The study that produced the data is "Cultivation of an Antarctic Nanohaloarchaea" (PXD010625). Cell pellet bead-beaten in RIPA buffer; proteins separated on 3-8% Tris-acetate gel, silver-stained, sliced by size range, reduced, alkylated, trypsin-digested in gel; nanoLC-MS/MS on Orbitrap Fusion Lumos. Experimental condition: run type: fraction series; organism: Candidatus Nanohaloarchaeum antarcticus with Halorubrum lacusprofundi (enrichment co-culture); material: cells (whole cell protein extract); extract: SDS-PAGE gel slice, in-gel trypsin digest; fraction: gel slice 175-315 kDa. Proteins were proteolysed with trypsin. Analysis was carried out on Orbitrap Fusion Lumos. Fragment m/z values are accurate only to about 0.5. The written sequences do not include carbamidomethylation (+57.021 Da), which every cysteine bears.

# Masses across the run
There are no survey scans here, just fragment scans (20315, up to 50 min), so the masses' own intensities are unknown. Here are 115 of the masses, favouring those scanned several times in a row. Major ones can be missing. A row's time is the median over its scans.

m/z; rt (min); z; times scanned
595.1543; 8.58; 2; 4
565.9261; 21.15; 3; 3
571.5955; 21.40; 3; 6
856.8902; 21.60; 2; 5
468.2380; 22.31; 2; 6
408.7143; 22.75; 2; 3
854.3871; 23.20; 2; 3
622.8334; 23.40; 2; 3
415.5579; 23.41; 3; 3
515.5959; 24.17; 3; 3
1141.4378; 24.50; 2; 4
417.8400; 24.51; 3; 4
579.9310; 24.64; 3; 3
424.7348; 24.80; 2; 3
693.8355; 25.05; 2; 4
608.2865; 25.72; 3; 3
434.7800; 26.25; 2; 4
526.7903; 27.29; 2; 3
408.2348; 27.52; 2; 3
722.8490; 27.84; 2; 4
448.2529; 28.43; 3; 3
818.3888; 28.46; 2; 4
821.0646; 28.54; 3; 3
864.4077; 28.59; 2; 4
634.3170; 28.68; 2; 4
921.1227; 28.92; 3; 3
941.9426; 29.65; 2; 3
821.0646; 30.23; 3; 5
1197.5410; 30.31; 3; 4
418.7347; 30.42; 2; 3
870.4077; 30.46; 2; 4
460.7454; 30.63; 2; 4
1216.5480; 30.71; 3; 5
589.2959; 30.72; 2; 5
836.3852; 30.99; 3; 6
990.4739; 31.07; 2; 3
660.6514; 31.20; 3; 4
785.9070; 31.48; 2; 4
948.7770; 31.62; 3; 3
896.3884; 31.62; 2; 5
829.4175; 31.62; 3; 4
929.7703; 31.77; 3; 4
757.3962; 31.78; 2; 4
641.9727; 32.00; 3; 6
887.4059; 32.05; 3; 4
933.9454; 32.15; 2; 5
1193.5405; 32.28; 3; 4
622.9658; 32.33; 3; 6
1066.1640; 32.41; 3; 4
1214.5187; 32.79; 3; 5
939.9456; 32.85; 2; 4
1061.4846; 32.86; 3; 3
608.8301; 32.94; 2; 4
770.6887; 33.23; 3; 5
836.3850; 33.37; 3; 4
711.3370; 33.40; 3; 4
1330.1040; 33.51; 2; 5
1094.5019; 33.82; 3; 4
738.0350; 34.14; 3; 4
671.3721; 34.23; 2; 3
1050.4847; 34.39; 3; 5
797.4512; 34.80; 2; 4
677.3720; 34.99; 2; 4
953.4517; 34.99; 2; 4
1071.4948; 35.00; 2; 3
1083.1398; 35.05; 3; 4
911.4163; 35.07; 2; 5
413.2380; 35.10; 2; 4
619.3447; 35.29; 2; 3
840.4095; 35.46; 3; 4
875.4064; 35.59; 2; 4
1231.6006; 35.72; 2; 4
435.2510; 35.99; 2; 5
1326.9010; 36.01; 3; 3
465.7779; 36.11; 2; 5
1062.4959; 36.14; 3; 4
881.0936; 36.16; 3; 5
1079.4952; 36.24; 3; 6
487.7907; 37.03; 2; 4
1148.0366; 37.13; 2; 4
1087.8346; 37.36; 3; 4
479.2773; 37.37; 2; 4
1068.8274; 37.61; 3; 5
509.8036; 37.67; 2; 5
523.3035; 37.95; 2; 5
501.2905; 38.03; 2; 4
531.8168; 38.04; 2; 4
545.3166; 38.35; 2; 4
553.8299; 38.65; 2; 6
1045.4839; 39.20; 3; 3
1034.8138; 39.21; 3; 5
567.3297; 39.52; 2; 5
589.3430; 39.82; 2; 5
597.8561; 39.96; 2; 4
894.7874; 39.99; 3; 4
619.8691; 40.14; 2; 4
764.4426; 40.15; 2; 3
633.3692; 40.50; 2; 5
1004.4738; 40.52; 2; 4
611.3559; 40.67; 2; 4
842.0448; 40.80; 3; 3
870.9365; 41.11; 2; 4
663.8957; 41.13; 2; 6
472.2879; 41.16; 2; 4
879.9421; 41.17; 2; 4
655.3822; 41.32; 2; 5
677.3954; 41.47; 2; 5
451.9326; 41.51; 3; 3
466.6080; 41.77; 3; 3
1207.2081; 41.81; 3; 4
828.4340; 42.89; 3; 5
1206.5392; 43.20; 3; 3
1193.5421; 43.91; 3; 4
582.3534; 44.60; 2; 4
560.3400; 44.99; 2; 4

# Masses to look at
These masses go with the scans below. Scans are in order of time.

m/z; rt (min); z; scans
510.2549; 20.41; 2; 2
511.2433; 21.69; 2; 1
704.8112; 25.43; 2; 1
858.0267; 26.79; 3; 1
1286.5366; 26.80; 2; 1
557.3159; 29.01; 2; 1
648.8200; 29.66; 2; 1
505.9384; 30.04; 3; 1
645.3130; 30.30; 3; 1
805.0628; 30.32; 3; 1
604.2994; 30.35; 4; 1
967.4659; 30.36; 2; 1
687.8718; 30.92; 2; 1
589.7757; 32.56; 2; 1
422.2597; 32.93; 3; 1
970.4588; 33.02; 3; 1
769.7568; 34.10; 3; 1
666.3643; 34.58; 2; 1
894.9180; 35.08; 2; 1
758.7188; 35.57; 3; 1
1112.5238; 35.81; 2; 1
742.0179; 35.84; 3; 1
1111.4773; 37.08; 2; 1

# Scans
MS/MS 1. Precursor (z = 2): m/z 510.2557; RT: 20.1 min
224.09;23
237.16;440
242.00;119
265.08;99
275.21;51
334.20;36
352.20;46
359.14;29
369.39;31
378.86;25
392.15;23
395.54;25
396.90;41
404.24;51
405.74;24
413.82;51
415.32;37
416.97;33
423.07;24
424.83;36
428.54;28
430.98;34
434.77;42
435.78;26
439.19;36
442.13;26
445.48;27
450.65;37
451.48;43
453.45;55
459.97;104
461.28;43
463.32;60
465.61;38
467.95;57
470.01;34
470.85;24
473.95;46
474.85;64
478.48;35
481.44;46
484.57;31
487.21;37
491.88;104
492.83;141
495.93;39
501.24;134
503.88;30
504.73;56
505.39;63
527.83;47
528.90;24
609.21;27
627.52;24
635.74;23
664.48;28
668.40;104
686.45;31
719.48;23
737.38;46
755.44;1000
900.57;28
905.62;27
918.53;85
What it could be:
  TYSYTEKK - 0.99
Fragment matches:
mz,ion
755.44,y6+
237.16,a2+
501.24,precursor-H2O++
668.40,y5+
459.97,y7++
265.08,b2+
918.53,y7+
505.39,y4+
275.21,y2+
404.24,y3+
737.38,y6-H2O+
352.20,b3+
334.20,b3-H2O+
900.57,y7-H2O+

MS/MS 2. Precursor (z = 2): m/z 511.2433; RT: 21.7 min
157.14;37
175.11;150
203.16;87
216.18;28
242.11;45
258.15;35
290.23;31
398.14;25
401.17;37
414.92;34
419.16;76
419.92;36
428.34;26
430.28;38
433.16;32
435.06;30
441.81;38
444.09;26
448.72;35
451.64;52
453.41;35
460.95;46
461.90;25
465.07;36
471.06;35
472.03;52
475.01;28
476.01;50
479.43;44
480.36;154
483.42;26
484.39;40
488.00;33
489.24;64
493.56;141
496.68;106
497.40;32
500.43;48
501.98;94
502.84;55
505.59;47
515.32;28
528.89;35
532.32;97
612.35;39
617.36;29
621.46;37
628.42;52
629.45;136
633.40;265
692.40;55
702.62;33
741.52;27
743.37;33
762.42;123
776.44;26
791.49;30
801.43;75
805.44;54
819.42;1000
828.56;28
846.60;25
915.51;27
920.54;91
What it could be:
  TTGETLEDR - 0.99
Fragment matches:
mz,ion
819.42,y7+
633.40,y5+
175.11,a2+ or y1+
762.42,y6+
532.32,y4+
920.54,y8+
203.16,b2+
419.16,y3+
801.43,y7-H2O+
242.11,b3-H2O+
157.14,y1-H2O+
290.23,y2+
515.32,y4-NH3+

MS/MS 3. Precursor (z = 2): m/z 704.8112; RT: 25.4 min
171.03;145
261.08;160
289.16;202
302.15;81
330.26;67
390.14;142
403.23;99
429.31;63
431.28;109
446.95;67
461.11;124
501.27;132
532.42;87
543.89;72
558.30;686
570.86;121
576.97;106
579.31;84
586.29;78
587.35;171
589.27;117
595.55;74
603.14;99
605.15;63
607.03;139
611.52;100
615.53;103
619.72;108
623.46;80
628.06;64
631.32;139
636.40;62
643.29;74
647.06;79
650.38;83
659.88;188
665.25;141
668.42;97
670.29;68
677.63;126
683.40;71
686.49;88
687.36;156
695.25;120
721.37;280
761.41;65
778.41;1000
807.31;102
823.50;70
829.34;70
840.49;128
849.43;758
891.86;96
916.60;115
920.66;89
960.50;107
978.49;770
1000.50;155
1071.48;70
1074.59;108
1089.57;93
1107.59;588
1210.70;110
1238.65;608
What it could be:
  AVMEEAGYGPDNR - 0.99
Fragment matches:
mz,ion
778.41,y7+
978.49,y9+
849.43,y8+
558.30,y5+
1238.65,y11+
1107.59,y10+
721.37,y6+
289.16,y2+
171.03,b2+
631.32,b6+
501.27,y4+
431.28,b4+
619.72,y11++
960.50,y9-H2O+
403.23,a4+
302.15,b3+
823.50,a8+
670.29,b7-H2O+
761.41,y7-NH3+

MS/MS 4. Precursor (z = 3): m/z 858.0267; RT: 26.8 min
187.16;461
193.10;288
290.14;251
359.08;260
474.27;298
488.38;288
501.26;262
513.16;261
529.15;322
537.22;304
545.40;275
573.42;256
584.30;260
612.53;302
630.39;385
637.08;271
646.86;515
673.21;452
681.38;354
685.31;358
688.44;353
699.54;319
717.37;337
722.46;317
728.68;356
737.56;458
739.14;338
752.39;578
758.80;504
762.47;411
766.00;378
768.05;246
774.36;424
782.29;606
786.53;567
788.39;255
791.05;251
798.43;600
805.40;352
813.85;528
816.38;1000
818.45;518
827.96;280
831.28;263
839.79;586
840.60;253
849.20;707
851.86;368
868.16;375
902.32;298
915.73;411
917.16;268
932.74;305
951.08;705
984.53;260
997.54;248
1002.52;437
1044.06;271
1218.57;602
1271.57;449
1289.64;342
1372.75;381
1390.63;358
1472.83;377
What it could be:
  TLDGEGDGAGETDATTGSTEAVAASDSS - 0.90
Fragment matches:
mz,ion
816.38,b9+
1218.57,b13+
798.43,b9-H2O+
818.45,b18++
187.16,a2+
737.56,b16-H2O++
1002.52,b11+
766.00,b17-H2O++
1390.63,b15+
688.44,b7+
1289.64,b14+
537.22,y6+
193.10,y2+
488.38,a5+
545.40,a6+
984.53,b11-H2O+
573.42,b6+
788.39,a9+
290.14,y3-H2O+

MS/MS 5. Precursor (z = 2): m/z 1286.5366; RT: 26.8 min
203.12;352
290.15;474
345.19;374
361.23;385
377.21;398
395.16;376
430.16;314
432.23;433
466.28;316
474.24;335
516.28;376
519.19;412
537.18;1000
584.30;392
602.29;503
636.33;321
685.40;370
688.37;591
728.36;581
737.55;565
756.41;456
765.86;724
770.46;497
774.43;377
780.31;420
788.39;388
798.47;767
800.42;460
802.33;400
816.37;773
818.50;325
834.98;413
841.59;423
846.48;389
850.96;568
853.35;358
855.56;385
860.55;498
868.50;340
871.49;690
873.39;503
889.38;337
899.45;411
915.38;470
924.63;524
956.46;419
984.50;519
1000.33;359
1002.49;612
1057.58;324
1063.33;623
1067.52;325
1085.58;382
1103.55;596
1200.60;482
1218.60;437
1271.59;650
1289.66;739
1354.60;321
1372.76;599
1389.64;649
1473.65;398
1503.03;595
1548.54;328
Same neutral mass as scan 4, in a different charge state and at about the same time. The peaks in common include that scan's b7+, b9+, b11+, b13+, b14+ and y6+.
What it could be:
  TLDGEGDGAGETDATTGSTEAVAASDSS - 0.90
Fragment matches:
mz,ion
537.18,y6+
816.37,b9+
1289.66,b14+
1271.59,b14-H2O+
1002.49,b11+
1103.55,b12+
688.37,b7+
984.50,b11-H2O+
873.39,b10+
1218.60,b13+
1473.65,b16-H2O+
516.28,b5+
395.16,y4+
636.33,y7+
1354.60,y15+
466.28,y5+

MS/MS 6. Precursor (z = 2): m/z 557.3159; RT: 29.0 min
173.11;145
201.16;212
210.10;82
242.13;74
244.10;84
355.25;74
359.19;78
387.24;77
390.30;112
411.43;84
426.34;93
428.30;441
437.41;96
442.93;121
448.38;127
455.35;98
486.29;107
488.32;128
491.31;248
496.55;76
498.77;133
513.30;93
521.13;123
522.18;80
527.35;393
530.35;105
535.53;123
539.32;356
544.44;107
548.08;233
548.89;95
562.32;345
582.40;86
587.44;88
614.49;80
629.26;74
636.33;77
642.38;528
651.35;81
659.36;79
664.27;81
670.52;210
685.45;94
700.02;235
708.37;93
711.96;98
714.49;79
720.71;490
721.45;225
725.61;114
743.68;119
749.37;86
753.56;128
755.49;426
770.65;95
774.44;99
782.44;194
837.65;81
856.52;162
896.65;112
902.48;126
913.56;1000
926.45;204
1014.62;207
What it could be:
  VTGTLDVPVGR - 0.99
Fragment matches:
mz,ion
913.56,y9+
642.38,y6+
428.30,y4+
755.49,y7+
527.35,y5+
201.16,b2+
1014.62,y10+
856.52,y8+
173.11,a2+
587.44,b6+
359.19,b4+

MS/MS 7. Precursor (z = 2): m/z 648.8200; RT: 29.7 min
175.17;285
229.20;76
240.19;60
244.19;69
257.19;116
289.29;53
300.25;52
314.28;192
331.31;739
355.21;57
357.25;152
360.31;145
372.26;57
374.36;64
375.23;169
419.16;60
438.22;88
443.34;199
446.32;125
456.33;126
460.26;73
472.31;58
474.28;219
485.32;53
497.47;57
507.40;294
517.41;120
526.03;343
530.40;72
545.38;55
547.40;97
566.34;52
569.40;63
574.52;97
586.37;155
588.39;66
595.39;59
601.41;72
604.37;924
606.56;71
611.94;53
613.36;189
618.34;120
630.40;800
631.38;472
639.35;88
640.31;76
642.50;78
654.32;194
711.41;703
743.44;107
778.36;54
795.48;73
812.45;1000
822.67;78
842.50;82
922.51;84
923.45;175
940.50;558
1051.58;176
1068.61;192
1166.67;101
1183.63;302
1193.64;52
What it could be:
  IDQQTGFFANR - 0.99
Fragment matches:
mz,ion
812.45,y7+
711.41,y6+
940.50,y8+
526.03,y9-H2O++
1183.63,y10+
507.40,y4+
175.17,y1+
654.32,y5+
1068.61,y9+
1051.58,y9-NH3+
923.45,y8-NH3+
586.37,b5+
357.25,b3+
360.31,y3+
1166.67,y10-NH3+
922.51,y8-H2O+
229.20,b2+
795.48,y7-NH3+
569.40,b5-NH3+
289.29,y2+
485.32,b4+

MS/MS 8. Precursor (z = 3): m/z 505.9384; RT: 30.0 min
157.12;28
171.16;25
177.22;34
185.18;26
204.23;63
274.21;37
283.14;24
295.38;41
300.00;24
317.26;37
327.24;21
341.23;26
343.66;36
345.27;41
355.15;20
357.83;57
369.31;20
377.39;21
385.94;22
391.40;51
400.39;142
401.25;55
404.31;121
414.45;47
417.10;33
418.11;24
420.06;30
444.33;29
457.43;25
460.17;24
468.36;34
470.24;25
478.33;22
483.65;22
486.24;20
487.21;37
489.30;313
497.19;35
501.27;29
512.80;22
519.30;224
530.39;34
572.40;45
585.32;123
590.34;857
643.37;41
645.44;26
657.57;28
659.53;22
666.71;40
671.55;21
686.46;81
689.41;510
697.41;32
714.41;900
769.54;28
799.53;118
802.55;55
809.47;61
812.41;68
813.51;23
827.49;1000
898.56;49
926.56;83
What it could be:
  AIREDELVADSLGK - 0.99
Fragment matches:
mz,ion
827.49,b7+
714.41,b6+
590.34,y6+
689.41,y7+
519.30,y5+
585.32,b5+
404.31,y4+
799.53,a7+
926.56,b8+
686.46,a6+
204.23,y2+
809.47,b7-H2O+
802.55,y8+
572.40,y6-H2O+
345.27,y7++
317.26,y3+
697.41,b6-NH3+
185.18,b2+
341.23,b3+
470.24,b4+

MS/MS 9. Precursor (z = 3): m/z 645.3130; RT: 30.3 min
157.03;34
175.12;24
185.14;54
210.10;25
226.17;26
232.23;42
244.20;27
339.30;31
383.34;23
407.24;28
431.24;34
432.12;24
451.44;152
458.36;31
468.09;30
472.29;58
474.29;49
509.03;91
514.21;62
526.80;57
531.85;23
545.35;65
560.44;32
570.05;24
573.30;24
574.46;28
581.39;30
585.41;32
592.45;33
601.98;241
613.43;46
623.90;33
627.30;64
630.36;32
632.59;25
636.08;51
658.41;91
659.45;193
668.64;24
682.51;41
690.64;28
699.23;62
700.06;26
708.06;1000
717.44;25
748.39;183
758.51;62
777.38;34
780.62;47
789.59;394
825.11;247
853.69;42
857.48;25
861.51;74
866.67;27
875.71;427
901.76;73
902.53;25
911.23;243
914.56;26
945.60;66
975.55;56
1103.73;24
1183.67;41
What it could be:
  IATAYPDADDLREAAEGR - 0.99
Fragment matches:
mz,ion
708.06,y13++
875.71,y16++
789.59,y14++
825.11,y15++
911.23,y17++
601.98,y11++
659.45,y12++
509.03,y9++
185.14,b2+
232.23,y2+
175.12,y1+

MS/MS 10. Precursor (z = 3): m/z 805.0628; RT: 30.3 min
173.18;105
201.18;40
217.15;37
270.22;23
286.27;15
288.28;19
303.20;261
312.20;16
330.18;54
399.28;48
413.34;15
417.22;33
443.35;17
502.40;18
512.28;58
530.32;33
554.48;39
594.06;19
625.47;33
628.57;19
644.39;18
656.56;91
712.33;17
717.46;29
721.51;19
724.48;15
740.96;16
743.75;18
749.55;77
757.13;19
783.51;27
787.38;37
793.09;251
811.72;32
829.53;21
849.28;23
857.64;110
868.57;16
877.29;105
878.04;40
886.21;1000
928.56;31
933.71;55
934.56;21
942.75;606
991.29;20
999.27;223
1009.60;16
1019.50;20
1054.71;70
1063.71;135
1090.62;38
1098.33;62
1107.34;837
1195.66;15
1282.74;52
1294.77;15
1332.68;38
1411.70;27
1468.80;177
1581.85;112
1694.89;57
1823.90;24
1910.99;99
What it could be:
  TVSELLGESGEGFPHRGEIDQR - 0.99
Fragment matches:
mz,ion
886.21,y16++
1107.34,y20++ or y9+
942.75,y17++
303.20,y2+
793.09,y14++
999.27,y18++
1063.71,y19++
857.64,y15++
173.18,a2+
656.56,y11++
749.55,y13++
1054.71,y19-H2O++
512.28,b5-H2O+
399.28,b4-H2O+
201.18,b2+
554.48,y9++
1090.62,y9-NH3+
417.22,b4+
625.47,b6-H2O+
530.32,b5+
717.46,y6+
270.22,b3-H2O+
829.53,b8+

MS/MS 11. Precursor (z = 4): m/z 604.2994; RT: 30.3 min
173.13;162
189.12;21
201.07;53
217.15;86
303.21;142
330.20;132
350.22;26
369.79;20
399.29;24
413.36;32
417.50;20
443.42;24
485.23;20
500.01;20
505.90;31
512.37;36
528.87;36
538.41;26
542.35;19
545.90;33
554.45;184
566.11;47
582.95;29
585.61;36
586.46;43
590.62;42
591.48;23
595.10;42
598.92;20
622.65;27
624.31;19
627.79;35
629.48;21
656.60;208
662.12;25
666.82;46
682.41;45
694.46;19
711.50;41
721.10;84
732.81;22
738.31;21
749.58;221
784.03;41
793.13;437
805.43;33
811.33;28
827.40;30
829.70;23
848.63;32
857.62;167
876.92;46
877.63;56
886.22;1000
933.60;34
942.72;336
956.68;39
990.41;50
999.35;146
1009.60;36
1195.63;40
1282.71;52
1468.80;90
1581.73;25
What it could be:
  TVSELLGESGEGFPHRGEIDQR with an M+1 precursor - 0.99
Fragment matches:
mz,ion
886.22,y16++
793.13,y14++
942.72,y17++
749.58,y13++
656.60,y11++
554.45,y9++
857.62,y15++
173.13,a2+
999.35,y18++
303.21,y2+
721.10,y12++
201.07,b2+
682.41,b7-H2O+
512.37,b5-H2O+
627.79,y10++
505.90,y8++
811.33,b8-H2O+
399.29,b4-H2O+
500.01,y13+++

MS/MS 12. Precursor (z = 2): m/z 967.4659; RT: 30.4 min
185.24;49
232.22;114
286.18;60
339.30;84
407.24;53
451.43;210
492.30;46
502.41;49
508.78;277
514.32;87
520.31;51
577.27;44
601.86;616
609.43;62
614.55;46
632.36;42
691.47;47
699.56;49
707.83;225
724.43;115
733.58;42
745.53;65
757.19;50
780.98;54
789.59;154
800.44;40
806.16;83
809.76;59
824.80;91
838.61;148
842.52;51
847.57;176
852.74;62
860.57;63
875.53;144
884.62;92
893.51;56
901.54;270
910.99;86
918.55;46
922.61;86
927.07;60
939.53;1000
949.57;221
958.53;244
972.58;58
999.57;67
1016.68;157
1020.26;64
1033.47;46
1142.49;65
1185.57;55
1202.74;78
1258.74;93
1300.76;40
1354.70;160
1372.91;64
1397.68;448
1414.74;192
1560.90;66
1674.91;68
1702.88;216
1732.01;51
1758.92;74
Same neutral mass as scan 9, in a different charge state and at about the same time. The peaks in common include that scan's b2+, y2+, y9++, y11++, y14++, y15++, y16++ and y17++.
What it could be:
  IATAYPDADDLREAAEGR - 0.99
Fragment matches:
mz,ion
601.86,y11++
1397.68,y13-NH3+
508.78,y9++
901.54,y8+
958.53,precursor-H2O++
1702.88,b16+
1414.74,y13+
1016.68,y9+
789.59,y14++
875.53,y16++
232.22,y2+
884.62,y8-NH3+
824.80,y15++
910.99,y17++
339.30,b4-H2O+
1202.74,y11+
1674.91,a16+
999.57,y9-NH3+
1560.90,y14-NH3+
286.18,b3+
1185.57,y11-NH3+
520.31,b5+
185.24,b2+
502.41,b5-H2O+
1033.47,b10+
492.30,a5+
918.55,b9+
632.36,y6+
1300.76,y12-NH3+

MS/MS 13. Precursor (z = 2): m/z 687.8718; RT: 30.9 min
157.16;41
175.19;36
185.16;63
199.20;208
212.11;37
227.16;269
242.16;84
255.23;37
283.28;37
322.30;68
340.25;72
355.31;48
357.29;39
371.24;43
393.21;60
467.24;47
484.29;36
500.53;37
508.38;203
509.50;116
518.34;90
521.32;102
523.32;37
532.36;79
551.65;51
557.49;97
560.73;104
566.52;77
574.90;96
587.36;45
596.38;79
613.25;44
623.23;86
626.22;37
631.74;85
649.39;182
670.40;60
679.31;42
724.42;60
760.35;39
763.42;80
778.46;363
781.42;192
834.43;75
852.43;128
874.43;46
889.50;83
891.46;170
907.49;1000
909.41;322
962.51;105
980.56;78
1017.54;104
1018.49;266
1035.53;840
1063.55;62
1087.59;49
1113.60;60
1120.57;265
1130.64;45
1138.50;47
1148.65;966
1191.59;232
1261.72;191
What it could be:
  ILLQEEQQFAR - 0.99
Fragment matches:
mz,ion
907.49,y7+
1148.65,y9+
1035.53,y8+
778.46,y6+
227.16,b2+
1018.49,y8-NH3+
199.20,a2+
1261.72,y10+
649.39,y5+
1017.54,y8-H2O+
521.32,y4+
574.90,y9++
518.34,y8++
889.50,y7-H2O+
340.25,b3+
322.30,b3-H2O+
393.21,y3+
1130.64,y9-H2O+
157.16,y1-H2O+
760.35,y6-H2O+
175.19,y1+

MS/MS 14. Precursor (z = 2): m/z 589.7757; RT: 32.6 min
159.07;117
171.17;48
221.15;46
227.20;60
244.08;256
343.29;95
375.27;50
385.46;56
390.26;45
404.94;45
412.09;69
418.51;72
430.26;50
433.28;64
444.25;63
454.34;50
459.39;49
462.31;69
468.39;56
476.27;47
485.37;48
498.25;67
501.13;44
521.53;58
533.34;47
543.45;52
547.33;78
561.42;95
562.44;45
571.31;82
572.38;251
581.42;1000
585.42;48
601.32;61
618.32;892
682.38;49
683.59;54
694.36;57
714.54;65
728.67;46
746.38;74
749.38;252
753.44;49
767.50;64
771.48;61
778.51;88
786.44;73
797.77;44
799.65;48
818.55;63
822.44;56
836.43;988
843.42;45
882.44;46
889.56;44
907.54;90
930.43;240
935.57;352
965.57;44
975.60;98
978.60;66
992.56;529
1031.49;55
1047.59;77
What it could be:
  WGVSMPSMQR - 0.99
Fragment matches:
mz,ion
836.43,y7+
618.32,y5+
992.56,y9+
935.57,y8+
244.08,b2+
749.38,y6+
975.60,y9-NH3+
343.29,b3+
561.42,b5+
818.55,y7-H2O+
601.32,y5-NH3+
543.45,b5-H2O+
430.26,b4+
533.34,a5+
562.44,b5+ isotope

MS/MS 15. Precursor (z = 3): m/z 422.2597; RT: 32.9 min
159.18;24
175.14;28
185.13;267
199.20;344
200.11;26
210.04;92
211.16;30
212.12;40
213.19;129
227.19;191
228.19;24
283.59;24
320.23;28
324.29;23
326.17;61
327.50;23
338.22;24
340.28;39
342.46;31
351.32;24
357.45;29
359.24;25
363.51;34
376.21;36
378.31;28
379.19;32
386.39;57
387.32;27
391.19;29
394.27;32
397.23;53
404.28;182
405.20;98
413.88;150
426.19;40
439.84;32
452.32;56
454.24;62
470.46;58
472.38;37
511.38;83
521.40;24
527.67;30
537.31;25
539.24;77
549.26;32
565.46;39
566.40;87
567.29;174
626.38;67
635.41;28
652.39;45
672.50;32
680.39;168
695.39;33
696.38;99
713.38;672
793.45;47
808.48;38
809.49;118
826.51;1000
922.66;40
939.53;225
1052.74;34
What it could be:
  VLLILSDNHLK - 0.99
Fragment matches:
mz,ion
826.51,y7+
713.38,y6+
199.20,y3++
185.13,a2+
939.53,y8+
413.88,y7++
213.19,b2+
809.49,y7-NH3+
696.38,y6-NH3+
511.38,y4+
626.38,y5+
326.17,b3+
470.46,y8++
397.23,y3+
808.48,y7-H2O+
1052.74,y9+
695.39,y6-H2O+
357.45,y6++
320.23,b6++

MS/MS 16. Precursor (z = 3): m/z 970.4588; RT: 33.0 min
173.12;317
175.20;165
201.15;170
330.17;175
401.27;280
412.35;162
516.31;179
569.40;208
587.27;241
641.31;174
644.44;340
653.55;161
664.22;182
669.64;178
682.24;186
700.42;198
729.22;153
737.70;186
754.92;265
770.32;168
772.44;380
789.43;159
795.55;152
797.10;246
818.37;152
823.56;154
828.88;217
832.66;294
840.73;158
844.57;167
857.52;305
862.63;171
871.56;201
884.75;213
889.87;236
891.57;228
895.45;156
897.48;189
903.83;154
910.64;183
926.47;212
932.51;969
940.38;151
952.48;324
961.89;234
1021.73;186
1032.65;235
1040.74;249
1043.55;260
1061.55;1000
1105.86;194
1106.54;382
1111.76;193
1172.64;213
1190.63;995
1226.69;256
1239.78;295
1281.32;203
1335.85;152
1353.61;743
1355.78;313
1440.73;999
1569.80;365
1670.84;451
What it could be:
  SLEEGAIKPWQTESYEECQQDLIR - 0.99
Fragment matches:
mz,ion
1061.55,y8+
1440.73,y11+
1190.63,y9+
932.51,y7+
1353.61,y10+
1670.84,y13+
772.44,y6+
1569.80,y12+
644.44,y5+
173.12,a2+
1239.78,b11+
401.27,y3+
1043.55,y8-H2O+
587.27,b6+
1032.65,y16-H2O++
1172.64,y9-H2O+
569.40,b6-H2O+
700.42,b7+
1105.86,y17++
1111.76,b10+
737.70,y17+++
516.31,b5+ or y4+
330.17,b3+
201.15,b2+
175.20,y1+
903.83,y22+++

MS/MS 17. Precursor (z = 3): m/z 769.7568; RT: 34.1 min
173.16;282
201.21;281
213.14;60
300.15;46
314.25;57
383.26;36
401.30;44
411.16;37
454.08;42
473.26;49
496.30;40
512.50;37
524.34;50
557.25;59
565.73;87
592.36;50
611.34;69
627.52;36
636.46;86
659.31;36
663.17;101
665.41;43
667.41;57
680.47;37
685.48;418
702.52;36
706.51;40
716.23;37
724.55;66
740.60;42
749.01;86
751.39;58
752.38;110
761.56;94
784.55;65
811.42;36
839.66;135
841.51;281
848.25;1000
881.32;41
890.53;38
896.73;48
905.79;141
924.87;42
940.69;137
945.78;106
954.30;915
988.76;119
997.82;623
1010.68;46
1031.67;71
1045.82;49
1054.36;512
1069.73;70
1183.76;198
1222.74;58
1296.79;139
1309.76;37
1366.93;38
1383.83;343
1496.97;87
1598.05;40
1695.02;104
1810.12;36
What it could be:
  TVISPDPTLSLNEVGVPDRVAK - 0.99
Fragment matches:
mz,ion
848.25,y16++
954.30,y18++
997.82,y19++
1054.36,y20++
685.48,y6+
1383.83,y13+
173.16,a2+
201.21,b2+
841.51,y8+
1183.76,y11+
905.79,y17++
1296.79,y12+
940.69,y9+
988.76,y19-H2O++
1695.02,y16+
565.73,y16+++
1496.97,y14+
636.46,y18+++
749.01,y14++
1069.73,y10+
784.55,y7+
314.25,b3+
667.41,y6-H2O+
592.36,y11++
473.26,y4+
401.30,b4+
1598.05,y15+
1810.12,y17+
383.26,b4-H2O+
811.42,b8+

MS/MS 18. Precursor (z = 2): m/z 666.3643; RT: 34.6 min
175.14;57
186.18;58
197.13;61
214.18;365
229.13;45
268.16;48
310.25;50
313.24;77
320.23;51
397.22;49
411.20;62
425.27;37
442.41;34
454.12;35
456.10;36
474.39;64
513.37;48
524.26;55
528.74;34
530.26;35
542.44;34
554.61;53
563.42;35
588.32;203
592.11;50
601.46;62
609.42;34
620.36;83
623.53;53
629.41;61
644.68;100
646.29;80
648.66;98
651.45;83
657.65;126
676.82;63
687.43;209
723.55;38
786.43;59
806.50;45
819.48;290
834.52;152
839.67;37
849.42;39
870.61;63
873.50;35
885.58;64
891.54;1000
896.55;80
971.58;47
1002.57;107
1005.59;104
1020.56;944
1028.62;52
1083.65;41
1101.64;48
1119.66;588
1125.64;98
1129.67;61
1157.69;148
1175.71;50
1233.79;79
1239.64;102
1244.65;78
What it could be:
  GRLWPIFTGER - 0.98
Fragment matches:
mz,ion
214.18,b2+
819.48,y7+
1157.69,b10+
657.65,precursor-H2O++
1005.59,y8+
870.61,b7+
197.13,b2-NH3+
1129.67,a10+
186.18,a2+
175.14,y1+
1028.62,b9+
310.25,b3-NH3+
513.37,b4+
1101.64,y9-NH3+
971.58,b8+
723.55,b6+
609.42,y5+

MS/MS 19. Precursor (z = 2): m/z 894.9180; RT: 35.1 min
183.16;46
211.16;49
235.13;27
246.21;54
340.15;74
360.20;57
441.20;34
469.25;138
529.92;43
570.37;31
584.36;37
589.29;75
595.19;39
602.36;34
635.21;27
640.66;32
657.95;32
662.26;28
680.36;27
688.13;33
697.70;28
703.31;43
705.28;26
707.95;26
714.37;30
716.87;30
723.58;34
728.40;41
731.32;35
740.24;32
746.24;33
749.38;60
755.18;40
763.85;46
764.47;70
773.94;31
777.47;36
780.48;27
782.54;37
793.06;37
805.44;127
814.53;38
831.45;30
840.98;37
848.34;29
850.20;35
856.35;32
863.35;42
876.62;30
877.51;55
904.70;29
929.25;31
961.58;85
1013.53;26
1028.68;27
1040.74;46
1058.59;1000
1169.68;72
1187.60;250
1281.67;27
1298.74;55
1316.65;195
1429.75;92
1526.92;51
What it could be:
  DFPLEEPGVTDIDDAR - 0.99
Fragment matches:
mz,ion
1058.59,y10+
1187.60,y11+
1316.65,y12+
805.44,y7+
1429.75,y13+
961.58,y9+
589.29,y5+
1169.68,y11-H2O+
360.20,b3+
246.21,y2+
1526.92,y14+
529.92,y10++
703.31,a6+
584.36,b5-H2O+
731.32,b6+
602.36,b5+
235.13,a2+

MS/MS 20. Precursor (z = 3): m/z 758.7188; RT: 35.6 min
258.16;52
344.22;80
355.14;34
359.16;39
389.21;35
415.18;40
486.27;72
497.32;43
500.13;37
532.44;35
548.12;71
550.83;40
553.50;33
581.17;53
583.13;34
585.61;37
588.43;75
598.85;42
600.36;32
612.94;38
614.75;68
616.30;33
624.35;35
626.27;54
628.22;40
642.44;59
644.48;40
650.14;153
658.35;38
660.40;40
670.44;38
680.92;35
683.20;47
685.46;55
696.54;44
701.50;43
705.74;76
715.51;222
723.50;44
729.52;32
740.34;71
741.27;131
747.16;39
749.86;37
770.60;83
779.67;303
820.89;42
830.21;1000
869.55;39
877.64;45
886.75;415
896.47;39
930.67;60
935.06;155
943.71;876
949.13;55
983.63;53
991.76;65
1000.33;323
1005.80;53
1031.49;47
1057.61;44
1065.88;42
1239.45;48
What it could be:
  GSMLNLTQMAGAVGQQAVRGER - 0.99
Fragment matches:
mz,ion
830.21,y16++ or b17++
943.71,y18++ or y8+
886.75,y17++
1000.33,y9+ or y19++
779.67,y15++
715.51,y14++
650.14,y13++
770.60,y15-H2O++
344.22,y6++ or y3-NH3+
258.16,b3-H2O+
389.21,b4+

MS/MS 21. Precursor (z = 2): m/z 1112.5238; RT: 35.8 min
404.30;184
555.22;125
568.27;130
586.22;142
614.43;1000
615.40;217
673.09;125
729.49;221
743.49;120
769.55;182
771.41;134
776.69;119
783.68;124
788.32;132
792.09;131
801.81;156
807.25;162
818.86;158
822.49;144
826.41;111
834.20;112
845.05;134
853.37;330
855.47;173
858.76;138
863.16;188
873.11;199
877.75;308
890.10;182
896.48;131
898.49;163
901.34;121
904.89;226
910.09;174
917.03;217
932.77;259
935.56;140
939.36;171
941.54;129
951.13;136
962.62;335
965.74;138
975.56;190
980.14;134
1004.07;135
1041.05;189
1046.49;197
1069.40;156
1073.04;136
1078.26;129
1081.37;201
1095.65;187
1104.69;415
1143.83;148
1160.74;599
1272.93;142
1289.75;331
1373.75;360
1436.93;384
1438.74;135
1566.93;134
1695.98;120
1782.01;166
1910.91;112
What it could be:
  GQQESEEFEGGAVFDPITGVK - 0.99
Fragment matches:
mz,ion
614.43,y6+
1160.74,y12+
1436.93,y14+
1289.75,y13+
729.49,y7+
615.40,y6+ isotope
1046.49,b9-H2O+
975.56,y9+
404.30,y4+
1782.01,y17+
935.56,b8+
771.41,b7-NH3+
788.32,b7+
783.68,y15++
1910.91,y18+

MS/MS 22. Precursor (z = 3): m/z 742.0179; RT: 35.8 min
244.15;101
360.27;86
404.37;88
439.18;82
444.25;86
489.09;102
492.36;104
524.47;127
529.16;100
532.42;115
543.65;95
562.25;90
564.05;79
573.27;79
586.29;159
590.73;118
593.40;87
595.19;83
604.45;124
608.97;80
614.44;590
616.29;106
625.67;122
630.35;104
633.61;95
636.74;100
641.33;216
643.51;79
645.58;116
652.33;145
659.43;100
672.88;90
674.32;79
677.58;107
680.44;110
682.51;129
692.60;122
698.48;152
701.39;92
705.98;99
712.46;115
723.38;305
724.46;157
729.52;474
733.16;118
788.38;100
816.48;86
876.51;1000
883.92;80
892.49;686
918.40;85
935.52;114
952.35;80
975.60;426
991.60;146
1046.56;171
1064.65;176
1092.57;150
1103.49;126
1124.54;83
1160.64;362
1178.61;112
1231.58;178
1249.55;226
Same neutral mass as scan 21, at another charge and at about the same time. Recurring here: that scan's b7+, b8+, y4+, y6+, y7+, y9+ and y12+.
What it could be:
  GQQESEEFEGGAVFDPITGVK - 0.99
Fragment matches:
mz,ion
876.51,y8+
614.44,y6+
729.52,y7+
975.60,y9+
1160.64,y12+
1249.55,b12+
641.33,b6-H2O+
1046.56,y10+
645.58,y13++
712.46,y7-NH3+
935.52,b8+
1178.61,b11+
616.29,b12-H2O++
788.38,b7+
659.43,b6+
404.37,y4+
918.40,b8-NH3+
952.35,b18-H2O++

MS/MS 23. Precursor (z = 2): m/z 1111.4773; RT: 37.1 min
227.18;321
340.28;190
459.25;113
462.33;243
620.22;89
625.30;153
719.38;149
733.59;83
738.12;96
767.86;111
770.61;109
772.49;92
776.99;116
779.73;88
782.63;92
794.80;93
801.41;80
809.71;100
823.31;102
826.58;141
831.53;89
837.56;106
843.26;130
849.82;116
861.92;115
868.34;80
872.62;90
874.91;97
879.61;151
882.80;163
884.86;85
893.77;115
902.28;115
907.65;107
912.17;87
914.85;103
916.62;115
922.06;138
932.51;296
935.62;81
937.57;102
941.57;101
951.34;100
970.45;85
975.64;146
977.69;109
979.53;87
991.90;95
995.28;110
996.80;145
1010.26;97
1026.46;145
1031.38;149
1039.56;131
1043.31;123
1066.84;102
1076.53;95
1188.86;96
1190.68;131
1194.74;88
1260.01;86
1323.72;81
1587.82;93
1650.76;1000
What it could be:
  MTPEIPDDEYVCFYPMSK - 0.99
Fragment matches:
mz,ion
1650.76,y13+
932.51,y7+
462.33,y4+
625.30,y5+
459.25,b4+
772.49,y6+
1194.74,y9+
1323.72,y10+

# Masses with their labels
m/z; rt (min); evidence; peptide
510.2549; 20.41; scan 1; TYSYTEKK
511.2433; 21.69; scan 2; TTGETLEDR
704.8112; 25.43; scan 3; AVMEEAGYGPDNR
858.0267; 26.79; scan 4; TLDGEGDGAGETDATTGSTEAVAASDSS
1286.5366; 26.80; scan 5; TLDGEGDGAGETDATTGSTEAVAASDSS
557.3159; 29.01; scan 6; VTGTLDVPVGR
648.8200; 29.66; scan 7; IDQQTGFFANR
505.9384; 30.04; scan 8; AIREDELVADSLGK
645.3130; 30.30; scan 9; IATAYPDADDLREAAEGR
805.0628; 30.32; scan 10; TVSELLGESGEGFPHRGEIDQR
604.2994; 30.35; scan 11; TVSELLGESGEGFPHRGEIDQR with an M+1 precursor
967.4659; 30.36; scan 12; IATAYPDADDLREAAEGR
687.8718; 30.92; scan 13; ILLQEEQQFAR
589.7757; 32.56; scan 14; WGVSMPSMQR
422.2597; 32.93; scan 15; VLLILSDNHLK
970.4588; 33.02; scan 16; SLEEGAIKPWQTESYEECQQDLIR
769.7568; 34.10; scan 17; TVISPDPTLSLNEVGVPDRVAK
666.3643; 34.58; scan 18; GRLWPIFTGER
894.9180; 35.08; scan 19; DFPLEEPGVTDIDDAR
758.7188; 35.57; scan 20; GSMLNLTQMAGAVGQQAVRGER
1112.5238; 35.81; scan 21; GQQESEEFEGGAVFDPITGVK
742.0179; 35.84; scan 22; GQQESEEFEGGAVFDPITGVK
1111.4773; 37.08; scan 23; MTPEIPDDEYVCFYPMSK